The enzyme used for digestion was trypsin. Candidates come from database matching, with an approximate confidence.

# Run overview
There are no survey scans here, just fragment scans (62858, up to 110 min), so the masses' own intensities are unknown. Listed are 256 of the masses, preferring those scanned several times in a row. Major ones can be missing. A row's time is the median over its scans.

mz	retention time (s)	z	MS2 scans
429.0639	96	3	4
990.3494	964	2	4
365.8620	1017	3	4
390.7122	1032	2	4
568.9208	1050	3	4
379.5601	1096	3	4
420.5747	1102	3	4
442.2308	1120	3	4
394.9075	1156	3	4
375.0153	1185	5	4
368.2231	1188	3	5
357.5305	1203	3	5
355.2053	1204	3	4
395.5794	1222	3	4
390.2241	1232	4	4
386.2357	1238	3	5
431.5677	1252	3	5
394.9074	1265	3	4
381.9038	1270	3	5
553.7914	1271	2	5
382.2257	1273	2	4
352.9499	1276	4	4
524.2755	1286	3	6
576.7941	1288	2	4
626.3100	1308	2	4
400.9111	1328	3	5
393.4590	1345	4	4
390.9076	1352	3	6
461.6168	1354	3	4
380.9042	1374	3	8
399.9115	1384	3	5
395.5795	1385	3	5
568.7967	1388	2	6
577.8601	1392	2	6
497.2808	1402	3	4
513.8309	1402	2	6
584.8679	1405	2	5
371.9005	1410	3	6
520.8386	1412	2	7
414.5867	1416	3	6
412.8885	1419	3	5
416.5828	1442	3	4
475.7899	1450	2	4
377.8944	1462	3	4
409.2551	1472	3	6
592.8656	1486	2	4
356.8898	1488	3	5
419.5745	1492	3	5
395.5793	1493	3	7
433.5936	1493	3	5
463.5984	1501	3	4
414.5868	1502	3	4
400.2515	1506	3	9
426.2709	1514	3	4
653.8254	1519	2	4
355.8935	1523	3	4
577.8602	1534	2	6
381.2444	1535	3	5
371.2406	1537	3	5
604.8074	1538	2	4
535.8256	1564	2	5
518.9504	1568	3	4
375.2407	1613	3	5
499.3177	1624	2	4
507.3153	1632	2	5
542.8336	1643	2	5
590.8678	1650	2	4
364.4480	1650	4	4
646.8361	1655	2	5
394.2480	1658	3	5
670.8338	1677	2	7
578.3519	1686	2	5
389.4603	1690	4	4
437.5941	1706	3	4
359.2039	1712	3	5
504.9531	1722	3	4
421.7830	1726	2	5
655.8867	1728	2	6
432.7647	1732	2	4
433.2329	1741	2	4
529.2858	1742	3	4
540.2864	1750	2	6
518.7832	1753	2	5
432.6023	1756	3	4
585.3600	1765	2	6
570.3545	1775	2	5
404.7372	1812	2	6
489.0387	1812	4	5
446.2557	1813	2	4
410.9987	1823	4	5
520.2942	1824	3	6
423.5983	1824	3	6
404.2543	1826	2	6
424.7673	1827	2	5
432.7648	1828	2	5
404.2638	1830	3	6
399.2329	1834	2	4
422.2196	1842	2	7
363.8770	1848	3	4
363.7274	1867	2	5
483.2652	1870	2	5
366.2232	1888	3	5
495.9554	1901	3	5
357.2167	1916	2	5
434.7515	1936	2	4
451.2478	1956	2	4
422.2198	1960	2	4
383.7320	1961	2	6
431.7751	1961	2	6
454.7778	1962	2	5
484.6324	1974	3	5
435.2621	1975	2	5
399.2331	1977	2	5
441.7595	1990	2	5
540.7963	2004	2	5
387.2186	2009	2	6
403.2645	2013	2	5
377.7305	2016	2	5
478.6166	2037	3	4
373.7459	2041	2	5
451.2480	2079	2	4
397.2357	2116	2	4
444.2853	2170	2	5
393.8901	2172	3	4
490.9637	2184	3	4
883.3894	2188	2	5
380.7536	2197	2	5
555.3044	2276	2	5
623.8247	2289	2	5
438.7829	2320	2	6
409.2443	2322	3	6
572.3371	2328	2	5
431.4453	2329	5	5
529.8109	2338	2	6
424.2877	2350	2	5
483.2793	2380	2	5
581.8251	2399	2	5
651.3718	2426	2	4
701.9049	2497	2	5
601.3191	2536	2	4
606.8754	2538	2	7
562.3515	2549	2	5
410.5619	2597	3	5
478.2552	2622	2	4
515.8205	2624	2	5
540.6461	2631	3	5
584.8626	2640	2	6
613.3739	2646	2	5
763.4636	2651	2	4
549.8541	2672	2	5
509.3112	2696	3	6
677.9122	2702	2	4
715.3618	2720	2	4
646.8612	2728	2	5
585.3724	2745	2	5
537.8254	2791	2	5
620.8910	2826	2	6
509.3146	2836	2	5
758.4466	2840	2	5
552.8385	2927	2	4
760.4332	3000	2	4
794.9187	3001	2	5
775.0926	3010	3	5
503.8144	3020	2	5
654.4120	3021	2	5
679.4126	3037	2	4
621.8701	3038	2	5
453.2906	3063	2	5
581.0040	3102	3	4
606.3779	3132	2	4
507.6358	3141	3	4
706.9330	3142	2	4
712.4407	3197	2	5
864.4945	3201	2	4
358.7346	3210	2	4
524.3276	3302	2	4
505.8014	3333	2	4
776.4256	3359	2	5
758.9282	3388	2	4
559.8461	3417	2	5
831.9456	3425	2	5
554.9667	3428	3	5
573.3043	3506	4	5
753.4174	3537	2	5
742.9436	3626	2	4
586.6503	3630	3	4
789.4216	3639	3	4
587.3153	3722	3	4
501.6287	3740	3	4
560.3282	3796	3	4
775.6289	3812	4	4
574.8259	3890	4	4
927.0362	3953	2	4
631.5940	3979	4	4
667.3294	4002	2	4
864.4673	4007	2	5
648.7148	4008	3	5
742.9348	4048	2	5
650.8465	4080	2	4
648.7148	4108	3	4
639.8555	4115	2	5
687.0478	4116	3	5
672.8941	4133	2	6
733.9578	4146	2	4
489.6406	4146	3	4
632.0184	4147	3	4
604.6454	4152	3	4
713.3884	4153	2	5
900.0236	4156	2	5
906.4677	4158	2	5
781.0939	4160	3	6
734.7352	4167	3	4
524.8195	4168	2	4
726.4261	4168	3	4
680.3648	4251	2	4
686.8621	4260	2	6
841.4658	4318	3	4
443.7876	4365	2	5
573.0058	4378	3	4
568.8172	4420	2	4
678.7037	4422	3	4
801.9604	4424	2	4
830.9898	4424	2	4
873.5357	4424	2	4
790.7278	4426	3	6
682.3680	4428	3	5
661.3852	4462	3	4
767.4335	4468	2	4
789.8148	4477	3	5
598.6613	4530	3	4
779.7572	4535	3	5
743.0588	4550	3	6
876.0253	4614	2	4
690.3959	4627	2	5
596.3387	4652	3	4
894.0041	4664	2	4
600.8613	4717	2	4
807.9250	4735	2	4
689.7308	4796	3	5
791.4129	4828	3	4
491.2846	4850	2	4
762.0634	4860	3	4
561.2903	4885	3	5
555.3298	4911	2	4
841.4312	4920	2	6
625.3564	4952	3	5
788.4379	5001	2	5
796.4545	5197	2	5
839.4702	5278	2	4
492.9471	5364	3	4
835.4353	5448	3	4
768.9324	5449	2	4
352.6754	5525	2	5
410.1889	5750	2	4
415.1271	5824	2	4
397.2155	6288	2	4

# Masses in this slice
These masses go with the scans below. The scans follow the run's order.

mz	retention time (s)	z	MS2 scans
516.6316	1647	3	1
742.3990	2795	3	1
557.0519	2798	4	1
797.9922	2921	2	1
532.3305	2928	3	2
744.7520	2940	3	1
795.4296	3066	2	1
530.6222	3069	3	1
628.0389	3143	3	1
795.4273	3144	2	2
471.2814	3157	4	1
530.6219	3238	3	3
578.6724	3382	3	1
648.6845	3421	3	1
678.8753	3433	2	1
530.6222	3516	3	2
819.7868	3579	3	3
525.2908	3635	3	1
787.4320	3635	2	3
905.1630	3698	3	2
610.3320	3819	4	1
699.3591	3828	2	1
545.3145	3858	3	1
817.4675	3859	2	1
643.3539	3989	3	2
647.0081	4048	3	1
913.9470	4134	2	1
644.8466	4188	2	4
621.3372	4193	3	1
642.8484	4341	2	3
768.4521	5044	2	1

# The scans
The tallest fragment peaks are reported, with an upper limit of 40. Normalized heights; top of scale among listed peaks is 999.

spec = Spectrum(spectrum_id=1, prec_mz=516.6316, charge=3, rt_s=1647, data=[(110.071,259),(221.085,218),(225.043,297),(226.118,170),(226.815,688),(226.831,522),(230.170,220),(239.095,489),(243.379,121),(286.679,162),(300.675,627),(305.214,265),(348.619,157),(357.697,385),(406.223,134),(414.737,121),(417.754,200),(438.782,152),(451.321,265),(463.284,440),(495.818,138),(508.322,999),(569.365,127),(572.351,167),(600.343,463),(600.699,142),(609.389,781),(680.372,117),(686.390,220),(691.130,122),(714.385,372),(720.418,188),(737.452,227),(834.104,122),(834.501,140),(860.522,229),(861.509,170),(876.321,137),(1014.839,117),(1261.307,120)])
Match: [+304.2071]-TGHNPQTGK[+304.2071] [moderate, 75%]
Matched peaks: immonium H = 110.071, internal-PQ = 226.118, b3²⁺ = 300.675, cleaved tag = 305.214, b4²⁺ = 357.697, b5²⁺ = 406.223, y5²⁺ = 417.754, y1 = 451.321, b2 = 463.284, a3 = 572.351, b3 = 600.343, y3 = 609.389, a4 = 686.390, b4 = 714.385, y4-NH3 = 720.418, y4 = 737.452, y5 = 834.501

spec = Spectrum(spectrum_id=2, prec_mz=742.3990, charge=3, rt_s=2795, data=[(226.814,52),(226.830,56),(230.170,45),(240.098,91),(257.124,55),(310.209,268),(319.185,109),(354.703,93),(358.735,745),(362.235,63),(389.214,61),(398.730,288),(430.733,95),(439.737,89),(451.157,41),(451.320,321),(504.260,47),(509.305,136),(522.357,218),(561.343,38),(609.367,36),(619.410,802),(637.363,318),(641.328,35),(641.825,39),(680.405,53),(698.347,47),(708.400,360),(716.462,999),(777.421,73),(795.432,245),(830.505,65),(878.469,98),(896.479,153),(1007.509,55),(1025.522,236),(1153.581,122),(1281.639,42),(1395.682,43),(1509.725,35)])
Match: [+304.2071]-GFQASTEQQNNPPAK[+304.2071] [very strong, 99%]
Matched peaks: internal-QQ = 257.124, y3²⁺ = 310.209, y4²⁺ = 358.735, b1 = 362.235, y1 = 451.320, b2 = 509.305, y2 = 522.357, a3 = 609.367, y3 = 619.410, b3 = 637.363, a4 = 680.405, b4 = 708.400, y4 = 716.462, b5-H2O = 777.421, b5 = 795.432, y5 = 830.505, b6-H2O = 878.469, b6 = 896.479, b7-H2O = 1007.509, b7 = 1025.522, b8 = 1153.581, b9 = 1281.639, b10 = 1395.682, b11 = 1509.725

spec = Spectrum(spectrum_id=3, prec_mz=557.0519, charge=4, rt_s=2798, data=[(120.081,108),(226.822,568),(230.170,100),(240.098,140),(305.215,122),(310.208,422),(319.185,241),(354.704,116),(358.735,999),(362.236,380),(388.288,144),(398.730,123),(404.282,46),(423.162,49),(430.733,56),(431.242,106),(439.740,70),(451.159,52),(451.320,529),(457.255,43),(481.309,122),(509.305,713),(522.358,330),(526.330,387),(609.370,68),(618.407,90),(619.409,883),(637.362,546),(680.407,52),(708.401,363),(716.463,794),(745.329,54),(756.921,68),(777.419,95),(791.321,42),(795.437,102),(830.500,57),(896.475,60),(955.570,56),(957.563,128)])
The same neutral mass as scan 2, at another charge and at about the same time. The peaks in common include scan 2's b6, y1, y2, y3, y3²⁺, y4, y4²⁺ and y5.
Match: [+304.2071]-GFQASTEQQNNPPAK[+304.2071] [very strong, 99%]
Matched peaks: immonium F = 120.081, cleaved tag = 305.215, y3²⁺ = 310.208, y4²⁺ = 358.735, b1 = 362.236, y1 = 451.320, a2 = 481.309, b2 = 509.305, y2 = 522.358, a3 = 609.370, y3 = 619.409, b3 = 637.362, a4 = 680.407, b4 = 708.401, y4 = 716.463, b5-H2O = 777.419, b5 = 795.437, y5 = 830.500, b6 = 896.475

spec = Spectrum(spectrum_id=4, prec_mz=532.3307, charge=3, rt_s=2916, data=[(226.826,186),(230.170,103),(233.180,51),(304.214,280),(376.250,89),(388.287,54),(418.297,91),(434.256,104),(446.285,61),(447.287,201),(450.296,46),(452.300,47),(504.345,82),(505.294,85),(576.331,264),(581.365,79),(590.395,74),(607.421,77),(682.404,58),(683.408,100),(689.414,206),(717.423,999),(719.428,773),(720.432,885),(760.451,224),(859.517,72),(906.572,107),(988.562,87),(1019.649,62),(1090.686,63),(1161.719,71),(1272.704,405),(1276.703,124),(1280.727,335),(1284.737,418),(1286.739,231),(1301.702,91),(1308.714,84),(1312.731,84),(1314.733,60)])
Match: [+304.2071]-EAALAVEK[+304.2071]R [very strong, 99%]
Matched peaks: y2²⁺ = 304.214, b1 = 434.256, b2 = 505.294, b3 = 576.331, y8²⁺ = 581.365, y2-NH3 = 590.395, y2 = 607.421, b4 = 689.414, b5 = 760.451, b6 = 859.517, y5 = 906.572, b7 = 988.562, y6 = 1019.649, y7 = 1090.686, y8 = 1161.719

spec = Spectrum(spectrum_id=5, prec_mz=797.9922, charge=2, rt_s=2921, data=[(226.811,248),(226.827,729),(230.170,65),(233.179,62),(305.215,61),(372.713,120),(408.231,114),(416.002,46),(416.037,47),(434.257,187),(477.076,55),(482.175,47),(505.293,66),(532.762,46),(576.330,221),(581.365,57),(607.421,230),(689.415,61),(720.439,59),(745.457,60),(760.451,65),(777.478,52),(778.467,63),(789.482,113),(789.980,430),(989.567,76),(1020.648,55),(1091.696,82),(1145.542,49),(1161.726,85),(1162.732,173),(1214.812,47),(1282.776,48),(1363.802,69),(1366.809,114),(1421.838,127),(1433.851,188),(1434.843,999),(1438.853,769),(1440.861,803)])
Same neutral mass as scan 4, at another charge and at about the same time. Shared peaks include scan 4's b1, b2, b3, b4, b5, y2, y8 and y8²⁺.
Match: [+304.2071]-EAALAVEK[+304.2071]R [very strong, 99%]
Matched peaks: cleaved tag = 305.215, b1 = 434.257, b2 = 505.293, b3 = 576.330, y8²⁺ = 581.365, y2 = 607.421, b4 = 689.415, b5 = 760.451, prec-NH3²⁺ = 789.482, y8 = 1161.726

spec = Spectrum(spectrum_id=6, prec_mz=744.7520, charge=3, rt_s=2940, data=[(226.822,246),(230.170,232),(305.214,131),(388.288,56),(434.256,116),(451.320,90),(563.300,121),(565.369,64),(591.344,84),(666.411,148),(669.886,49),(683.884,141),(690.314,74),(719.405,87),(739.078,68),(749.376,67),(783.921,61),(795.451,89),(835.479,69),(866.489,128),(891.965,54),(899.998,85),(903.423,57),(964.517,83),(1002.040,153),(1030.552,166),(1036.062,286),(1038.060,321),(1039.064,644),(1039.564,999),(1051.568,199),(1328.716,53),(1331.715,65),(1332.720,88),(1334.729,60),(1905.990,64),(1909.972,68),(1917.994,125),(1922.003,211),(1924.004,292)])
Match: [+304.2071]-EEWK[+304.2071]GQAETNK[+304.2071] [very strong, 99%]
Matched peaks: cleaved tag = 305.214, b1 = 434.256, y1 = 451.320, b2 = 563.300, b4²⁺ = 591.344, y3 = 666.411, b6²⁺ = 683.884, b7²⁺ = 719.405, prec-NH3³⁺ = 739.078, b3 = 749.376, b8²⁺ = 783.921, y4 = 795.451, y9²⁺ = 835.479, y5 = 866.489, y10²⁺ = 899.998, y7 = 1051.568

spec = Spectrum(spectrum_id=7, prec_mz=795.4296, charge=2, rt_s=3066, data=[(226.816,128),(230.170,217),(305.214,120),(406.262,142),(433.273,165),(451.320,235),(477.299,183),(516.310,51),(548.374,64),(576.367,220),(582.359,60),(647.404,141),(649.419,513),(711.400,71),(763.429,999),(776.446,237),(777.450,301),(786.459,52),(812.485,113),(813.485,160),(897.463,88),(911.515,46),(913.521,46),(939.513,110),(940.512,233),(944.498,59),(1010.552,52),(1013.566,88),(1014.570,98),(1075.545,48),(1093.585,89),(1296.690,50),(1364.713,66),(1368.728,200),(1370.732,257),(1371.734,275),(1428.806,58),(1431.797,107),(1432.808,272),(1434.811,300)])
Match: [+304.2071]-QM[+15.9949]LGEEMK[+304.2071] [strong, 90%]
Matched peaks: cleaved tag = 305.214, b1 = 433.273, y1 = 451.320, b2-CH4SO = 516.310, y2 = 582.359, y3 = 711.400, prec-CH4SO²⁺ = 763.429, y5 = 897.463, b6-CH4SO = 944.498, y6 = 1010.552, b7-CH4SO = 1075.545, y7-CH4SO = 1093.585

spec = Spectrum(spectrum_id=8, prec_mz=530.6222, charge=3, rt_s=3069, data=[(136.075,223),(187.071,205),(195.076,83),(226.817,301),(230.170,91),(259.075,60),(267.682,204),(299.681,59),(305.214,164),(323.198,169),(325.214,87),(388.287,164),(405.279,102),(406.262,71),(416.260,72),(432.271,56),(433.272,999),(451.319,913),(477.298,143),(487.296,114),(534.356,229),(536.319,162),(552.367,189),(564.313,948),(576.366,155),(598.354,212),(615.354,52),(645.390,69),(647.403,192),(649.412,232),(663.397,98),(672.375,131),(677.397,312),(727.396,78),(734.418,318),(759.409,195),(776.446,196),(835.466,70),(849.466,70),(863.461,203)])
Match: [+304.2071]-QMLGEEM[+15.9949]K[+304.2071] [very strong, 99%]
Matched peaks: internal-GE = 187.071, y2-CH4SO²⁺ = 267.682, y2²⁺ = 299.681, cleaved tag = 305.214, a1 = 405.279, b1 = 433.272, y1 = 451.319, y2-CH4SO = 534.356, a2 = 536.319, b2 = 564.313, y2 = 598.354, y3-CH4SO = 663.397, b3 = 677.397, y3 = 727.396, b4 = 734.418, a5 = 835.466, y5-CH4SO = 849.466, b5 = 863.461

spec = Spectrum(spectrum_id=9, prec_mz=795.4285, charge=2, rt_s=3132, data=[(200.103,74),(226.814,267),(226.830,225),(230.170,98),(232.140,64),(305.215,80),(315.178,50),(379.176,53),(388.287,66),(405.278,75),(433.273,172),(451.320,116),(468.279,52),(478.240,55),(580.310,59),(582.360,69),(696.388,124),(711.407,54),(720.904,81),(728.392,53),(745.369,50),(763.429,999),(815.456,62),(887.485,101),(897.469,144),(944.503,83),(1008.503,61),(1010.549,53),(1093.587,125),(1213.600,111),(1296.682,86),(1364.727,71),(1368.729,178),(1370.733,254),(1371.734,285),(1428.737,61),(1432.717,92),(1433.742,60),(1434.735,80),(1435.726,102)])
Same precursor as scan 7. Recurring here: that scan's b1, y1, y2, y3, y5 and y6.
Match: [+304.2071]-QM[+15.9949]LGEEMK[+304.2071] [very strong, 99%]
Matched peaks: cleaved tag = 305.215, a1 = 405.278, b1 = 433.273, y1 = 451.320, b2 = 580.310, y2 = 582.360, y3 = 711.407, prec-CH4SO²⁺ = 763.429, b5-CH4SO = 815.456, y5 = 897.469, b6-CH4SO = 944.503, b6 = 1008.503, y6 = 1010.549, y7-CH4SO = 1093.587

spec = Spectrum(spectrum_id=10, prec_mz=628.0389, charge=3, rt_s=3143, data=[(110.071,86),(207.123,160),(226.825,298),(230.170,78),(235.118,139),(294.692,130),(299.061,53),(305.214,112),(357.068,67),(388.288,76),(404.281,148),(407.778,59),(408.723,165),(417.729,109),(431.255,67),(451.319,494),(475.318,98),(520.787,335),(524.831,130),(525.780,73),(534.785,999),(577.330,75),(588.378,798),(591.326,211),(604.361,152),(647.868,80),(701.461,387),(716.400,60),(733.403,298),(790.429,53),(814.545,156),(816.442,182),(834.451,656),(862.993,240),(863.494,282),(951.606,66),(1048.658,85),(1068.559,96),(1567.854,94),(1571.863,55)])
Match: [+304.2071]-VAEETPHLIHK[+304.2071] [very strong, 99%]
Matched peaks: immonium H = 110.071, internal-PH-CO = 207.123, internal-PH = 235.118, y2²⁺ = 294.692, cleaved tag = 305.214, b1 = 404.281, y4²⁺ = 407.778, y1 = 451.319, b2 = 475.318, y6²⁺ = 524.831, b7-H2O²⁺ = 525.780, b7²⁺ = 534.785, y2 = 588.378, b8²⁺ = 591.326, b3 = 604.361, b9²⁺ = 647.868, y3 = 701.461, b10²⁺ = 716.400, b4 = 733.403, y4 = 814.545, b5-H2O = 816.442, b5 = 834.451, y5 = 951.606, y6 = 1048.658, b7 = 1068.559

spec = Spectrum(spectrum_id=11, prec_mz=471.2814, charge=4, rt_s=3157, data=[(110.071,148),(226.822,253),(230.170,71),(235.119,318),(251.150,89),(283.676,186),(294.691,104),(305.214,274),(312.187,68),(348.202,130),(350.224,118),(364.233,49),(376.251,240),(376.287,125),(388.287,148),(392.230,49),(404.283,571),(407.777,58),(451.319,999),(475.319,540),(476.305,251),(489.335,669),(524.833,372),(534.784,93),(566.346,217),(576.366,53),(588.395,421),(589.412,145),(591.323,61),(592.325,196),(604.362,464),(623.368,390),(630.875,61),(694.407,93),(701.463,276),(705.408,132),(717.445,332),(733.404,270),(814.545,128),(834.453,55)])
Same neutral mass as scan 10, at another charge and at about the same time. Recurring here: that scan's b7²⁺, b8²⁺, y1, y2²⁺, y3, y4, y4²⁺ and y6²⁺.
Match: [+304.2071]-VAEETPHLIHK[+304.2071] [very strong, 99%]
Matched peaks: immonium H = 110.071, internal-PH = 235.119, internal-HL = 251.150, y2²⁺ = 294.691, cleaved tag = 305.214, internal-PHL = 348.202, y6³⁺ = 350.224, internal-HLI = 364.233, a1 = 376.287, b1 = 404.283, y4²⁺ = 407.777, y1 = 451.319, b2 = 475.319, y5²⁺ = 476.305, y6²⁺ = 524.833, b7²⁺ = 534.784, y7-H2O²⁺ = 566.346, a3 = 576.366, b8²⁺ = 591.323, b3 = 604.362, y8-H2O²⁺ = 630.875, y3 = 701.463, a4 = 705.408, b4 = 733.404, y4 = 814.545, b5 = 834.453

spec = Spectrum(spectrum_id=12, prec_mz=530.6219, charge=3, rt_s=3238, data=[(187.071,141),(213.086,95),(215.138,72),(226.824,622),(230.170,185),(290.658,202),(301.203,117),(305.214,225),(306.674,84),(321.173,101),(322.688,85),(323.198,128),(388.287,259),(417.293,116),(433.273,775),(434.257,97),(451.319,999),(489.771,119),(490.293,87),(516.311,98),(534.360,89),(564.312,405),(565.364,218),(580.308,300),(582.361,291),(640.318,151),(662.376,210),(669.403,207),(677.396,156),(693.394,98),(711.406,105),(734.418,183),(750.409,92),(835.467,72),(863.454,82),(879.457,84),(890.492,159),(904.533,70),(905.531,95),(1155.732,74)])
The same neutral mass as scan 7, at another charge, but 3 min later. Recurring here: scan 7's b1, y1, y2 and y3.
Match: [+304.2071]-QM[+15.9949]LGEEMK[+304.2071] [very strong, 99%]
Matched peaks: cleaved tag = 305.214, b1 = 433.273, y1 = 451.319, b2-CH4SO = 516.311, b2 = 580.308, y2 = 582.361, b3 = 693.394, y3 = 711.406, b4 = 750.409, b5 = 879.457

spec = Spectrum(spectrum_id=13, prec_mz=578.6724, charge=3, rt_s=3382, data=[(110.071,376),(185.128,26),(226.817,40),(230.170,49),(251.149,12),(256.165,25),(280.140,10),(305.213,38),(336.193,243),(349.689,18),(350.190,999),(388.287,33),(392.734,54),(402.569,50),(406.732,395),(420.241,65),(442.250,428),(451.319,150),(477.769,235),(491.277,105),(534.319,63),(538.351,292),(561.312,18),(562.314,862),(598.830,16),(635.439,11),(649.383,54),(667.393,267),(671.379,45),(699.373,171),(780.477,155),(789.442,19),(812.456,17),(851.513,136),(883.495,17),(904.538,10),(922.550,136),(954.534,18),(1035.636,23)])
Match: [+304.2071]-DAAHLAALESK[+304.2071] [very strong, 99%]
Matched peaks: immonium H = 110.071, internal-LA = 185.128, internal-HL = 251.149, internal-LAA = 256.165, internal-AAH = 280.140, cleaved tag = 305.213, b4²⁺ = 350.190, b5²⁺ = 406.732, b1 = 420.241, b6²⁺ = 442.250, y1 = 451.319, b7²⁺ = 477.769, b2 = 491.277, y2 = 538.351, b3 = 562.314, b9²⁺ = 598.830, y3-H2O = 649.383, y3 = 667.393, a4 = 671.379, b4 = 699.373, y4 = 780.477, b5 = 812.456, y5 = 851.513, b6 = 883.495, y6-H2O = 904.538, y6 = 922.550, b7 = 954.534, y7 = 1035.636

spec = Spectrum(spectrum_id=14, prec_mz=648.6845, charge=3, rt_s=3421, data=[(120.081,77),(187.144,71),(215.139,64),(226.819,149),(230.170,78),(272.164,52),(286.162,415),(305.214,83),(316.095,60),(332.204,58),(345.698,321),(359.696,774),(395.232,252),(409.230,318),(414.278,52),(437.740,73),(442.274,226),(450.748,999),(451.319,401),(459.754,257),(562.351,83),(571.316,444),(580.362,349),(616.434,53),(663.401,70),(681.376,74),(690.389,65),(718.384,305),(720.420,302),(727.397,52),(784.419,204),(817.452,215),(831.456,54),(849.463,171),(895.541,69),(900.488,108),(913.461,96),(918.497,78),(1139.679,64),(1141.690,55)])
Match: [+304.2071]-HEFVTLEGM[+15.9949]EK[+304.2071] [very strong, 99%]
Matched peaks: immonium F = 120.081, internal-TL-CO = 187.144, internal-TL = 215.139, b2²⁺ = 286.162, cleaved tag = 305.214, b3²⁺ = 359.696, b4²⁺ = 409.230, a1 = 414.278, b1 = 442.274, b5-H2O²⁺ = 450.748, y1 = 451.319, b5²⁺ = 459.754, y2-H2O = 562.351, b2 = 571.316, y2 = 580.362, y3-CH4SO = 663.401, a3 = 690.389, b3 = 718.384, y4-CH4SO = 720.420, y3 = 727.397, y4 = 784.419, b4 = 817.452, y5-CH4SO = 849.463, b5-H2O = 900.488, y5 = 913.461, b5 = 918.497

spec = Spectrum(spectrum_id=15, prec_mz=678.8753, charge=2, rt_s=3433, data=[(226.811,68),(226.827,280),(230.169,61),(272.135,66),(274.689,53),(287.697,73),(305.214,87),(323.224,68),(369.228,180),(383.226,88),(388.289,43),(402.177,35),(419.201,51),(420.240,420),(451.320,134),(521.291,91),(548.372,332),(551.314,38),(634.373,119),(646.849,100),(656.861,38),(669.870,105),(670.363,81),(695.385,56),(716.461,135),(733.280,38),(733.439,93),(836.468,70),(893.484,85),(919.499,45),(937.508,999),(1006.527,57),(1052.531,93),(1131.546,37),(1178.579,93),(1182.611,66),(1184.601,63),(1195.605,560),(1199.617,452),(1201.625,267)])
Match: [+304.2071]-N[+0.9840]TIVTSFNR [very strong, 99%]
Matched peaks: y2-NH3 = 272.135, cleaved tag = 305.214, y3-NH3 = 419.201, b1 = 420.240, b2 = 521.291, b3 = 634.373, prec-H2O²⁺ = 669.870, prec-NH3²⁺ = 670.363, b4 = 733.439, y7 = 836.468, y8-H2O = 919.499, y8 = 937.508

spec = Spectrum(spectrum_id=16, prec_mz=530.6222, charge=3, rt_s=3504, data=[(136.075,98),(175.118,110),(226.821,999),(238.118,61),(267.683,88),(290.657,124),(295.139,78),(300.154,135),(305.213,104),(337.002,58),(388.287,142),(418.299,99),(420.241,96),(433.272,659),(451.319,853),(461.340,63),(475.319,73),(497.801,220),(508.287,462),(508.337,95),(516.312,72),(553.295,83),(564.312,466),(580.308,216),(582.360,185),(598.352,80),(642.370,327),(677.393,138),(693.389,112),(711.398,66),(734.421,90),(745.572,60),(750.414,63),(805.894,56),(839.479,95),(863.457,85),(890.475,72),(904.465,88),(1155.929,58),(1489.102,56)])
The same neutral mass as scan 7, in a different charge state, but 7 min later. Recurring here: that scan's b1, y1, y2 and y3.
Match: [+304.2071]-QM[+15.9949]LGEEMK[+304.2071] [strong, 90%] or [+304.2071]-QMLGEEM[+15.9949]K[+304.2071] [very weak, 5%]
The doubt is over which residue is modified.
Matched peaks for the leading candidate: internal-LGE = 300.154, cleaved tag = 305.213, b1 = 433.272, y1 = 451.319, b2-CH4SO = 516.312, b2 = 580.308, y2 = 582.360, b3 = 693.389, y3 = 711.398, b4 = 750.414

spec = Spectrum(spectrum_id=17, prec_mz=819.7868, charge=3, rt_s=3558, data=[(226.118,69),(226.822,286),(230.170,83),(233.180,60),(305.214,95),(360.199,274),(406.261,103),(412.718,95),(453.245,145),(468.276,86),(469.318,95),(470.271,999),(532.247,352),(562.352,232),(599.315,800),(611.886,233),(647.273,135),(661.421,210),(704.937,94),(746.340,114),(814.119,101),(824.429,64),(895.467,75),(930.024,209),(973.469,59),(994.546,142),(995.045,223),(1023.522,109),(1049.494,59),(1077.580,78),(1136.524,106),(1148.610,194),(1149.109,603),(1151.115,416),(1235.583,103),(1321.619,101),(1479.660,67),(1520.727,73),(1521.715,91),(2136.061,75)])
Match: [+304.2071]-TVK[+304.2071]GEVVSSTFDEPPTR [very strong, 99%]
Matched peaks: cleaved tag = 305.214, b1 = 406.261, y4-NH3 = 453.245, b3²⁺ = 469.318, y4 = 470.271, b5²⁺ = 562.352, y5 = 599.315, b6²⁺ = 611.886, b7²⁺ = 661.421, b8²⁺ = 704.937, prec-NH3³⁺ = 814.119, b12²⁺ = 930.024, b13²⁺ = 994.546, b13²⁺ iso1 = 995.045, y9 = 1049.494, y10 = 1136.524, y11 = 1235.583, y14 = 1520.727

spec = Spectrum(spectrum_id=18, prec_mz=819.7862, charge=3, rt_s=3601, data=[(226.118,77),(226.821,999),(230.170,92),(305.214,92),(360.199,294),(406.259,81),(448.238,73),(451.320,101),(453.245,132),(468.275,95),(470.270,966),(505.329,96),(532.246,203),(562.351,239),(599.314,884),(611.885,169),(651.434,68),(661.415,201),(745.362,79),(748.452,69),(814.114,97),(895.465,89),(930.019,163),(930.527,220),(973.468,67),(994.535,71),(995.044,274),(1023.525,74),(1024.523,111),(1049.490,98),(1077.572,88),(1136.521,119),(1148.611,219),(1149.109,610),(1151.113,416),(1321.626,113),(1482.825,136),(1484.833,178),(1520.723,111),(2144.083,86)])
Same precursor as scan 17. The peaks in common include that scan's b7²⁺, b12²⁺, b13²⁺, y4, y5, y9, y10 and y14.
Match: [+304.2071]-TVK[+304.2071]GEVVSSTFDEPPTR [very strong, 99%]
Matched peaks: cleaved tag = 305.214, b1 = 406.259, y4-NH3 = 453.245, y4 = 470.270, b2 = 505.329, b5²⁺ = 562.351, y5 = 599.314, b6²⁺ = 611.885, b7²⁺ = 661.415, b9²⁺ = 748.452, prec-NH3³⁺ = 814.114, b12²⁺ = 930.019, b12²⁺ iso1 = 930.527, b13²⁺ = 994.535, y9 = 1049.490, y10 = 1136.521, y14 = 1520.723

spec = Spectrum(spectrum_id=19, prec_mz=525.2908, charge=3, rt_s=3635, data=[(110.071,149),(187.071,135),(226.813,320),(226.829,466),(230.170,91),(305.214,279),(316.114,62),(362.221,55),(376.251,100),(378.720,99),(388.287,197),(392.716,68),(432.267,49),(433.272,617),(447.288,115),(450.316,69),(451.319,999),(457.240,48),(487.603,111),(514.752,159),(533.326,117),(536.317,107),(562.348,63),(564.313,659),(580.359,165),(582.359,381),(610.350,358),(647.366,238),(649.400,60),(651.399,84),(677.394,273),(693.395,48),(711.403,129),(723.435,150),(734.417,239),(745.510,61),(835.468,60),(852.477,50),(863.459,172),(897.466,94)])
Relative to scan 9, the neutral mass is about 15.99 Da lighter. Shared peaks include scan 9's b1, y1, y2, y3 and y5. Moved by the same mass: scan 9's b2 to 564.313.
Match: [+304.2071]-QMLGEEMK[+304.2071] [very strong, 99%]
Matched peaks: internal-GE = 187.071, cleaved tag = 305.214, internal-GEE = 316.114, b1 = 433.272, y1 = 451.319, a2 = 536.317, b2 = 564.313, y2 = 582.359, a3 = 649.400, b3 = 677.394, y3-H2O = 693.395, y3 = 711.403, b4 = 734.417, a5 = 835.468, b5 = 863.459, y5 = 897.466

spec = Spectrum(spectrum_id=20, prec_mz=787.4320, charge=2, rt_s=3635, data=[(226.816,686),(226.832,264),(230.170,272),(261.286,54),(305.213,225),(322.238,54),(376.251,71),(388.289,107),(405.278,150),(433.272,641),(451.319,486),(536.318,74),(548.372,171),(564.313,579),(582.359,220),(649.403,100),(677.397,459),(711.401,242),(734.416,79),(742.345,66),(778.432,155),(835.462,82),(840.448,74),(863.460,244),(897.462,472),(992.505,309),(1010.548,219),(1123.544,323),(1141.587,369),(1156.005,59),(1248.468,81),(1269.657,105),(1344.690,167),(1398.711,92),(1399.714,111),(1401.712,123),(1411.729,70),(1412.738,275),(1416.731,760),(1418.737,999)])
The same neutral mass as scan 19, at another charge and at about the same time. Shared peaks include scan 19's b2, b3, b4, b5, y1, y2, y3 and y5.
Match: [+304.2071]-QMLGEEMK[+304.2071] [very strong, 99%]
Matched peaks: cleaved tag = 305.213, a1 = 405.278, b1 = 433.272, y1 = 451.319, a2 = 536.318, b2 = 564.313, y2 = 582.359, a3 = 649.403, b3 = 677.397, y3 = 711.401, b4 = 734.416, prec-H2O²⁺ = 778.432, a5 = 835.462, y4 = 840.448, b5 = 863.460, y5 = 897.462, b6 = 992.505, y6 = 1010.548, b7 = 1123.544, y7 = 1141.587

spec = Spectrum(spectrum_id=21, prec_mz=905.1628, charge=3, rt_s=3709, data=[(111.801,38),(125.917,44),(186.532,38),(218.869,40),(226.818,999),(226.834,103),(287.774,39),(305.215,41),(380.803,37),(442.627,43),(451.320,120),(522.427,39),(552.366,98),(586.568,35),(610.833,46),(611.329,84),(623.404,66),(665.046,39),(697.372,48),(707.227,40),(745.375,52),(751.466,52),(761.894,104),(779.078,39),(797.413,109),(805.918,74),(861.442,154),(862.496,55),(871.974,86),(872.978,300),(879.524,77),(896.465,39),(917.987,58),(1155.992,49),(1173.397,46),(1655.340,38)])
Match: [+304.2071]-RYTPNVADATEAQIQQATK[+304.2071] [very strong, 99%]
Matched peaks: cleaved tag = 305.215, y1 = 451.320, y2 = 552.366, b8²⁺ = 611.329, y3 = 623.404, b10²⁺ = 697.372, y4 = 751.466, b11²⁺ = 761.894, b12²⁺ = 797.413, b13²⁺ = 861.442, y5-NH3 = 862.496, y5 = 879.524, b14²⁺ = 917.987

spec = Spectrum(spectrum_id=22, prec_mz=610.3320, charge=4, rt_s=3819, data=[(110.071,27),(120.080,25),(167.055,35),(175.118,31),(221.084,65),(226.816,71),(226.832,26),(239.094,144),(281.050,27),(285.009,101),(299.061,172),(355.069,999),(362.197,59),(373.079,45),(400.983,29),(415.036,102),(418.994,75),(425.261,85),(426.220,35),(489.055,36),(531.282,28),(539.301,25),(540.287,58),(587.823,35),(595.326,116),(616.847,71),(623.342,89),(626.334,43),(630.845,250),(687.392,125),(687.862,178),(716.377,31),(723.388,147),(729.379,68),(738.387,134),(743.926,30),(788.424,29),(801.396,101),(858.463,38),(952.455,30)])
Match: [+304.2071]-IDRGEGSLGALINDPSIHNR [strong, 90%]
Matched peaks: immonium H = 110.071, y1 = 175.118, y6²⁺ = 362.197, y3 = 426.220, y4 = 539.301, b9²⁺ = 595.326, y5 = 626.334, b10²⁺ = 630.845, b11²⁺ = 687.392, y6 = 723.388, b12²⁺ = 743.926, b14²⁺ = 858.463, y8 = 952.455

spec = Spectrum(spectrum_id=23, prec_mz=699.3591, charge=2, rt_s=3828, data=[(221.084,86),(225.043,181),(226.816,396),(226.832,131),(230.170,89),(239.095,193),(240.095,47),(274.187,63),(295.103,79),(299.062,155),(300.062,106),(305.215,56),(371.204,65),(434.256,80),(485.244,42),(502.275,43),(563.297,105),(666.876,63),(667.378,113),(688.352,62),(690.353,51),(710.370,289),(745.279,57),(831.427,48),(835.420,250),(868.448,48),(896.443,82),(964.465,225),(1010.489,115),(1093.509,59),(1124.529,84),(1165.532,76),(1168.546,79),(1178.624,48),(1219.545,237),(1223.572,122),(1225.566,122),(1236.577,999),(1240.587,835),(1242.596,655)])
Match: [+304.2071]-EEFWNNVR [very strong, 99%]
Matched peaks: y2 = 274.187, cleaved tag = 305.215, y3-NH3 = 371.204, b1 = 434.256, y4-NH3 = 485.244, y4 = 502.275, b2 = 563.297, y5 = 688.352, prec-H2O²⁺ = 690.353, b3 = 710.370, y6 = 835.420, a4 = 868.448, b4 = 896.443, y7 = 964.465, b5 = 1010.489, b6 = 1124.529

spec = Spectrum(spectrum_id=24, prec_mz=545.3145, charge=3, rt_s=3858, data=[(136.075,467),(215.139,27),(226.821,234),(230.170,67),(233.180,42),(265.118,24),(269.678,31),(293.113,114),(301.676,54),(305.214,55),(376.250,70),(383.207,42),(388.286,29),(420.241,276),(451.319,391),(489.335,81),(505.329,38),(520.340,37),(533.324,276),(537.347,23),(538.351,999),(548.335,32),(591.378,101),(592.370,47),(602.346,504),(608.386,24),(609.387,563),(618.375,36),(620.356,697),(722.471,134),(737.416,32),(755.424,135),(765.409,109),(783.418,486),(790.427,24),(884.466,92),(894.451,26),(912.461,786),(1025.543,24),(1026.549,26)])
Match: [+304.2071]-DISYELASK[+304.2071] [very strong, 99%]
Matched peaks: immonium Y = 136.075, internal-YE-CO = 265.118, y2²⁺ = 269.678, internal-YE = 293.113, cleaved tag = 305.214, b1 = 420.241, y1 = 451.319, a2 = 505.329, y2-H2O = 520.340, b2 = 533.324, y2 = 538.351, y3-H2O = 591.378, b3-H2O = 602.346, y3 = 609.387, b3 = 620.356, y4 = 722.471, a4 = 755.424, b4-H2O = 765.409, b4 = 783.418, a5 = 884.466, b5-H2O = 894.451, b5 = 912.461, b6 = 1025.543, b6 iso1 = 1026.549

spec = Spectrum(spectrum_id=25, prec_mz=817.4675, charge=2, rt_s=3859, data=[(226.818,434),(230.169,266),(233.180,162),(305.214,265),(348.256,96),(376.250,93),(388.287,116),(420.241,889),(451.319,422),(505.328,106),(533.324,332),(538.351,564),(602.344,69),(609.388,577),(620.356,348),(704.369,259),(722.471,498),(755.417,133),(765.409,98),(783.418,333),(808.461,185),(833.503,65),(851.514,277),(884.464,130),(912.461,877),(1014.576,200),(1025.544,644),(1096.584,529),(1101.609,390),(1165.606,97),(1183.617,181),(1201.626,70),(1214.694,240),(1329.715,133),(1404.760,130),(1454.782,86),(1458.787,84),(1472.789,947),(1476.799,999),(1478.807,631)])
The same neutral mass as scan 24, at another charge and at about the same time. Recurring here: that scan's b3, b4, b5, b6, y1, y2, y3 and y4.
Match: [+304.2071]-DISYELASK[+304.2071] [very strong, 99%]
Matched peaks: cleaved tag = 305.214, b1 = 420.241, y1 = 451.319, a2 = 505.328, b2 = 533.324, y2 = 538.351, b3-H2O = 602.344, y3 = 609.388, b3 = 620.356, y4 = 722.471, b4-H2O = 765.409, b4 = 783.418, prec-H2O²⁺ = 808.461, y5-H2O = 833.503, y5 = 851.514, a5 = 884.464, b5 = 912.461, y6 = 1014.576, b6 = 1025.544, b7 = 1096.584, y7 = 1101.609, b8-H2O = 1165.606, b8 = 1183.617, y8 = 1214.694

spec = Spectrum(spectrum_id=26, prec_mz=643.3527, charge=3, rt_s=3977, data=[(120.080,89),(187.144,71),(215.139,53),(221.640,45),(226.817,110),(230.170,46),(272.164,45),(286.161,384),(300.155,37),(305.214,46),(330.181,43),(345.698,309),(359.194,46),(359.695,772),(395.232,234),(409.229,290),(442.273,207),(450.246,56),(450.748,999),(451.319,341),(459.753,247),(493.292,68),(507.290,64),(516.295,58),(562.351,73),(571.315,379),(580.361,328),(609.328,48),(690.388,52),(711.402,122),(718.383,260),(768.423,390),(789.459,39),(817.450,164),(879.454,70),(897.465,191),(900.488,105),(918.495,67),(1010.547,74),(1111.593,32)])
Relative to scan 14, this peptide measures about 16.00 Da lighter. Shared peaks include scan 14's b3, b3²⁺, b4, b4²⁺, b5, b5²⁺, y1 and y2. Shifted by that mass: that scan's y3 to 711.402, y4 to 768.423, y5 to 897.465.
Match: [+304.2071]-HEFVTLEGMEK[+304.2071] [very strong, 99%]
Matched peaks: immonium F = 120.080, internal-TL-CO = 187.144, internal-TL = 215.139, b1²⁺ = 221.640, b2²⁺ = 286.161, internal-LEG = 300.155, cleaved tag = 305.214, b3²⁺ = 359.695, b4²⁺ = 409.229, b1 = 442.273, b5-H2O²⁺ = 450.748, y1 = 451.319, b5²⁺ = 459.753, b6-H2O²⁺ = 507.290, b6²⁺ = 516.295, y2-H2O = 562.351, b2 = 571.315, y2 = 580.361, b8²⁺ = 609.328, a3 = 690.388, y3 = 711.402, b3 = 718.383, y4 = 768.423, a4 = 789.459, b4 = 817.450, y5-H2O = 879.454, y5 = 897.465, b5-H2O = 900.488, b5 = 918.495, y6 = 1010.547, y7 = 1111.593

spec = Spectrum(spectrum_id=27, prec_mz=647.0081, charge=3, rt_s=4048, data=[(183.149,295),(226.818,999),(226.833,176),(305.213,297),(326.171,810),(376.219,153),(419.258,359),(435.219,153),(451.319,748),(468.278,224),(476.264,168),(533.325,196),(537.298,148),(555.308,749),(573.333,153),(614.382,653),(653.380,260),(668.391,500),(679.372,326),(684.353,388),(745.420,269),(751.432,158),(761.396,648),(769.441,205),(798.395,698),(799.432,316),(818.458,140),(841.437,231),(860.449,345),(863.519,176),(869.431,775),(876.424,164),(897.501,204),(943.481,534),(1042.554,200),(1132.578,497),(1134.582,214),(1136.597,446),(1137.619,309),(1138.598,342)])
Match: [+304.2071]-YSQ[+0.9840]NAPLDMYK[+304.2071] [strong, 95%]
Matched peaks: cleaved tag = 305.213, internal-PLD = 326.171, y1 = 451.319, b1 = 468.278, b2-H2O = 537.298, b2 = 555.308, y2 = 614.382, b3 = 684.353, y3 = 745.420, b4 = 798.395, a5 = 841.437, y4 = 860.449, b5 = 869.431

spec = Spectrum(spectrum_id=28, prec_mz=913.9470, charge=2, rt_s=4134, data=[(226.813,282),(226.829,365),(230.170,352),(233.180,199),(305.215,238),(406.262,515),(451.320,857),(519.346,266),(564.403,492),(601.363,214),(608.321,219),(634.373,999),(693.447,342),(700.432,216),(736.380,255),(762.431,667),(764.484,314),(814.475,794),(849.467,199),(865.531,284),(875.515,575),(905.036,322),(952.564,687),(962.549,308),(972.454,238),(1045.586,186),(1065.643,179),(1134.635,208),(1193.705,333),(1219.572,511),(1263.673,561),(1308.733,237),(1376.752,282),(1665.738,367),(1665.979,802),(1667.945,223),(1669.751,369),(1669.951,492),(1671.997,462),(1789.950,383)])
Match: [+304.2071]-STDQIYSYFNER [strong, 90%]
Matched peaks: cleaved tag = 305.215, b3 = 608.321, b4 = 736.380, b5 = 849.467, y9 = 1219.572
Likely interfering peptide: [+304.2071]-TIDQLSTAELK[+304.2071], 2+, precursor 914.04. Ions: y1 = 451.320, b2 = 519.346, y2 = 564.403, b3 = 634.373, y3 = 693.447, b4 = 762.431, y4 = 764.484, y5 = 865.531, b5 = 875.515, y6 = 952.564, b6 = 962.549, y7 = 1065.643, b8 = 1134.635, y8 = 1193.705, b9 = 1263.673, y9 = 1308.733, b10 = 1376.752

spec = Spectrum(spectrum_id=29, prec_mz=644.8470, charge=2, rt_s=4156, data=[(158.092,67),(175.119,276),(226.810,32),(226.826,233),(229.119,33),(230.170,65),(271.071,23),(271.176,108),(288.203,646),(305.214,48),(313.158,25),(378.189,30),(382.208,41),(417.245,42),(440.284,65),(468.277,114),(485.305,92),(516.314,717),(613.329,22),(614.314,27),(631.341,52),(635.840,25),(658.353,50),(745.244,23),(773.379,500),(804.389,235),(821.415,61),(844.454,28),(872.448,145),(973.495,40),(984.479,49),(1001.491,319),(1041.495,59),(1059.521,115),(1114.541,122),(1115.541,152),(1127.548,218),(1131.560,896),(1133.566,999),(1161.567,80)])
Match: [+304.2071]-YW[+3.9949]DVELR [strong, 90%]
Matched peaks: y1-NH3 = 158.092, y1 = 175.119, internal-VE = 229.119, y2-NH3 = 271.176, y2 = 288.203, cleaved tag = 305.214, y3 = 417.245, a1 = 440.284, b1 = 468.277, y4 = 516.314, y5-H2O = 613.329, y5-NH3 = 614.314, y5 = 631.341, prec-H2O²⁺ = 635.840, b2 = 658.353, b3 = 773.379, y6-NH3 = 804.389, y6 = 821.415, a4 = 844.454, b4 = 872.448, a5 = 973.495, b5 = 1001.491

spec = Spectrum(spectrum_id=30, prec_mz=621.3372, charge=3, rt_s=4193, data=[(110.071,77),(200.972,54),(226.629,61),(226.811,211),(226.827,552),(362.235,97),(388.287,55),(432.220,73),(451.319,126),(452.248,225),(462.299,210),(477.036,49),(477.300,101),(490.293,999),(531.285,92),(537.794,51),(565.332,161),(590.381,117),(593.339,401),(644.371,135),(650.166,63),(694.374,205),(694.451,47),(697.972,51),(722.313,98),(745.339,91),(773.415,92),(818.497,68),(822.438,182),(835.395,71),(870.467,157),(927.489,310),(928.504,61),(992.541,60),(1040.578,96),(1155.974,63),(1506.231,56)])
Match: [+304.2071]-M[+15.9949]LEQLGPELVQER [strong, 85%] or [+304.2071]-M[+15.9949]IEQLGPELVQER [very weak, 15%]
I/L variants: identical fragment masses.
Matched peaks for the leading candidate: y3 = 432.220, b1 = 452.248, y4 = 531.285, b2 = 565.332, y5 = 644.371, b3 = 694.374, y6 = 773.415, b4 = 822.438, y7 = 870.467, y8 = 927.489, b6 = 992.541, y9 = 1040.578

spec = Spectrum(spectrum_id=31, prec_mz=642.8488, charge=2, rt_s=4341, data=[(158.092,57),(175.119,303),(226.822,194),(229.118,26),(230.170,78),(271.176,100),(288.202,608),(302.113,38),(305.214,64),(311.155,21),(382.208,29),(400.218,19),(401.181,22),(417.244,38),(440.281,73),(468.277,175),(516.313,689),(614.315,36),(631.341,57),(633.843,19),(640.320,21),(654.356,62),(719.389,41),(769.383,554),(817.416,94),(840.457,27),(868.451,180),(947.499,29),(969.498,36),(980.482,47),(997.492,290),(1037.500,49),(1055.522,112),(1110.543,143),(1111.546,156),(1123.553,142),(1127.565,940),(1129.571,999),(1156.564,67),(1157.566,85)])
Compared with scan 29, the neutral mass is about 4.00 Da lighter. Recurring here: scan 29's b1, y1, y2, y3, y4 and y5. Shifted by that mass: scan 29's b2 to 654.356, b3 to 769.383, b4 to 868.451, b5 to 997.492, y6 to 817.416.
Match: [+304.2071]-YWDVELR [very strong, 99%]
Matched peaks: y1-NH3 = 158.092, y1 = 175.119, internal-VE = 229.118, y2-NH3 = 271.176, y2 = 288.202, internal-WD = 302.113, cleaved tag = 305.214, y3-NH3 = 400.218, internal-WDV = 401.181, y3 = 417.244, a1 = 440.281, b1 = 468.277, y4 = 516.313, y5-NH3 = 614.315, y5 = 631.341, prec-H2O²⁺ = 633.843, b2 = 654.356, b3 = 769.383, y6 = 817.416, a4 = 840.457, b4 = 868.451, a5 = 969.498, b5 = 997.492

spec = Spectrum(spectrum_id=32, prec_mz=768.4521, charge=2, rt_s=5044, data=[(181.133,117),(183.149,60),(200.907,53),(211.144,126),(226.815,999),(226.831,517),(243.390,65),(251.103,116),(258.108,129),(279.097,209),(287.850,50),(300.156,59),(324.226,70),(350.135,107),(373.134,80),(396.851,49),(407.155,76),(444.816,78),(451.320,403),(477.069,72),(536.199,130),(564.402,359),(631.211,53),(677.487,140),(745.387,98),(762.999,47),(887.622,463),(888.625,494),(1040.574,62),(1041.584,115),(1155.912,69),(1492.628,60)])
Match: DYAGEIPLILK[+304.2071] [very strong, 99%]
Matched peaks: a2 = 251.103, internal-AGE = 258.108, b2 = 279.097, internal-GEI = 300.156, internal-IPL = 324.226, b3 = 350.135, b4 = 407.155, y1 = 451.320, b5 = 536.199, y2 = 564.402, y3 = 677.487, y5 = 887.622, y5 iso1 = 888.625

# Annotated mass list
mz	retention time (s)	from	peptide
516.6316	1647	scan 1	[+304.2071]-TGHNPQTGK[+304.2071] (uncertain)
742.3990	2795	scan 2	[+304.2071]-GFQASTEQQNNPPAK[+304.2071]
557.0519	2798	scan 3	[+304.2071]-GFQASTEQQNNPPAK[+304.2071]
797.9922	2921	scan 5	[+304.2071]-EAALAVEK[+304.2071]R
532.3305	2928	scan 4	[+304.2071]-EAALAVEK[+304.2071]R
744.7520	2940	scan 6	[+304.2071]-EEWK[+304.2071]GQAETNK[+304.2071]
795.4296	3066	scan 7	[+304.2071]-QM[+15.9949]LGEEMK[+304.2071]
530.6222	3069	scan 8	[+304.2071]-QMLGEEM[+15.9949]K[+304.2071]
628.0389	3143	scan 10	[+304.2071]-VAEETPHLIHK[+304.2071]
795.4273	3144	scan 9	[+304.2071]-QM[+15.9949]LGEEMK[+304.2071]
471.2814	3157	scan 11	[+304.2071]-VAEETPHLIHK[+304.2071]
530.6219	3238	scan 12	[+304.2071]-QM[+15.9949]LGEEMK[+304.2071]
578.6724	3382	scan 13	[+304.2071]-DAAHLAALESK[+304.2071]
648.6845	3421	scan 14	[+304.2071]-HEFVTLEGM[+15.9949]EK[+304.2071]
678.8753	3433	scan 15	[+304.2071]-N[+0.9840]TIVTSFNR
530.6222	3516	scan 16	[+304.2071]-QM[+15.9949]LGEEMK[+304.2071] (site uncertain)
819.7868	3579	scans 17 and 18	[+304.2071]-TVK[+304.2071]GEVVSSTFDEPPTR
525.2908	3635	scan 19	[+304.2071]-QMLGEEMK[+304.2071]
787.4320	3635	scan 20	[+304.2071]-QMLGEEMK[+304.2071]
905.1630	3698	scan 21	[+304.2071]-RYTPNVADATEAQIQQATK[+304.2071]
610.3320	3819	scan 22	[+304.2071]-IDRGEGSLGALINDPSIHNR
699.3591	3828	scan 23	[+304.2071]-EEFWNNVR
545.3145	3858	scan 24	[+304.2071]-DISYELASK[+304.2071]
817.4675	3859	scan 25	[+304.2071]-DISYELASK[+304.2071]
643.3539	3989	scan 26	[+304.2071]-HEFVTLEGMEK[+304.2071]
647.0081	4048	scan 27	[+304.2071]-YSQ[+0.9840]NAPLDMYK[+304.2071]
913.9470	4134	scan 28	[+304.2071]-STDQIYSYFNER
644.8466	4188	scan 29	[+304.2071]-YW[+3.9949]DVELR
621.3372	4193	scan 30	[+304.2071]-M[+15.9949]LEQLGPELVQER
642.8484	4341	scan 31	[+304.2071]-YWDVELR
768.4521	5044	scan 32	DYAGEIPLILK[+304.2071]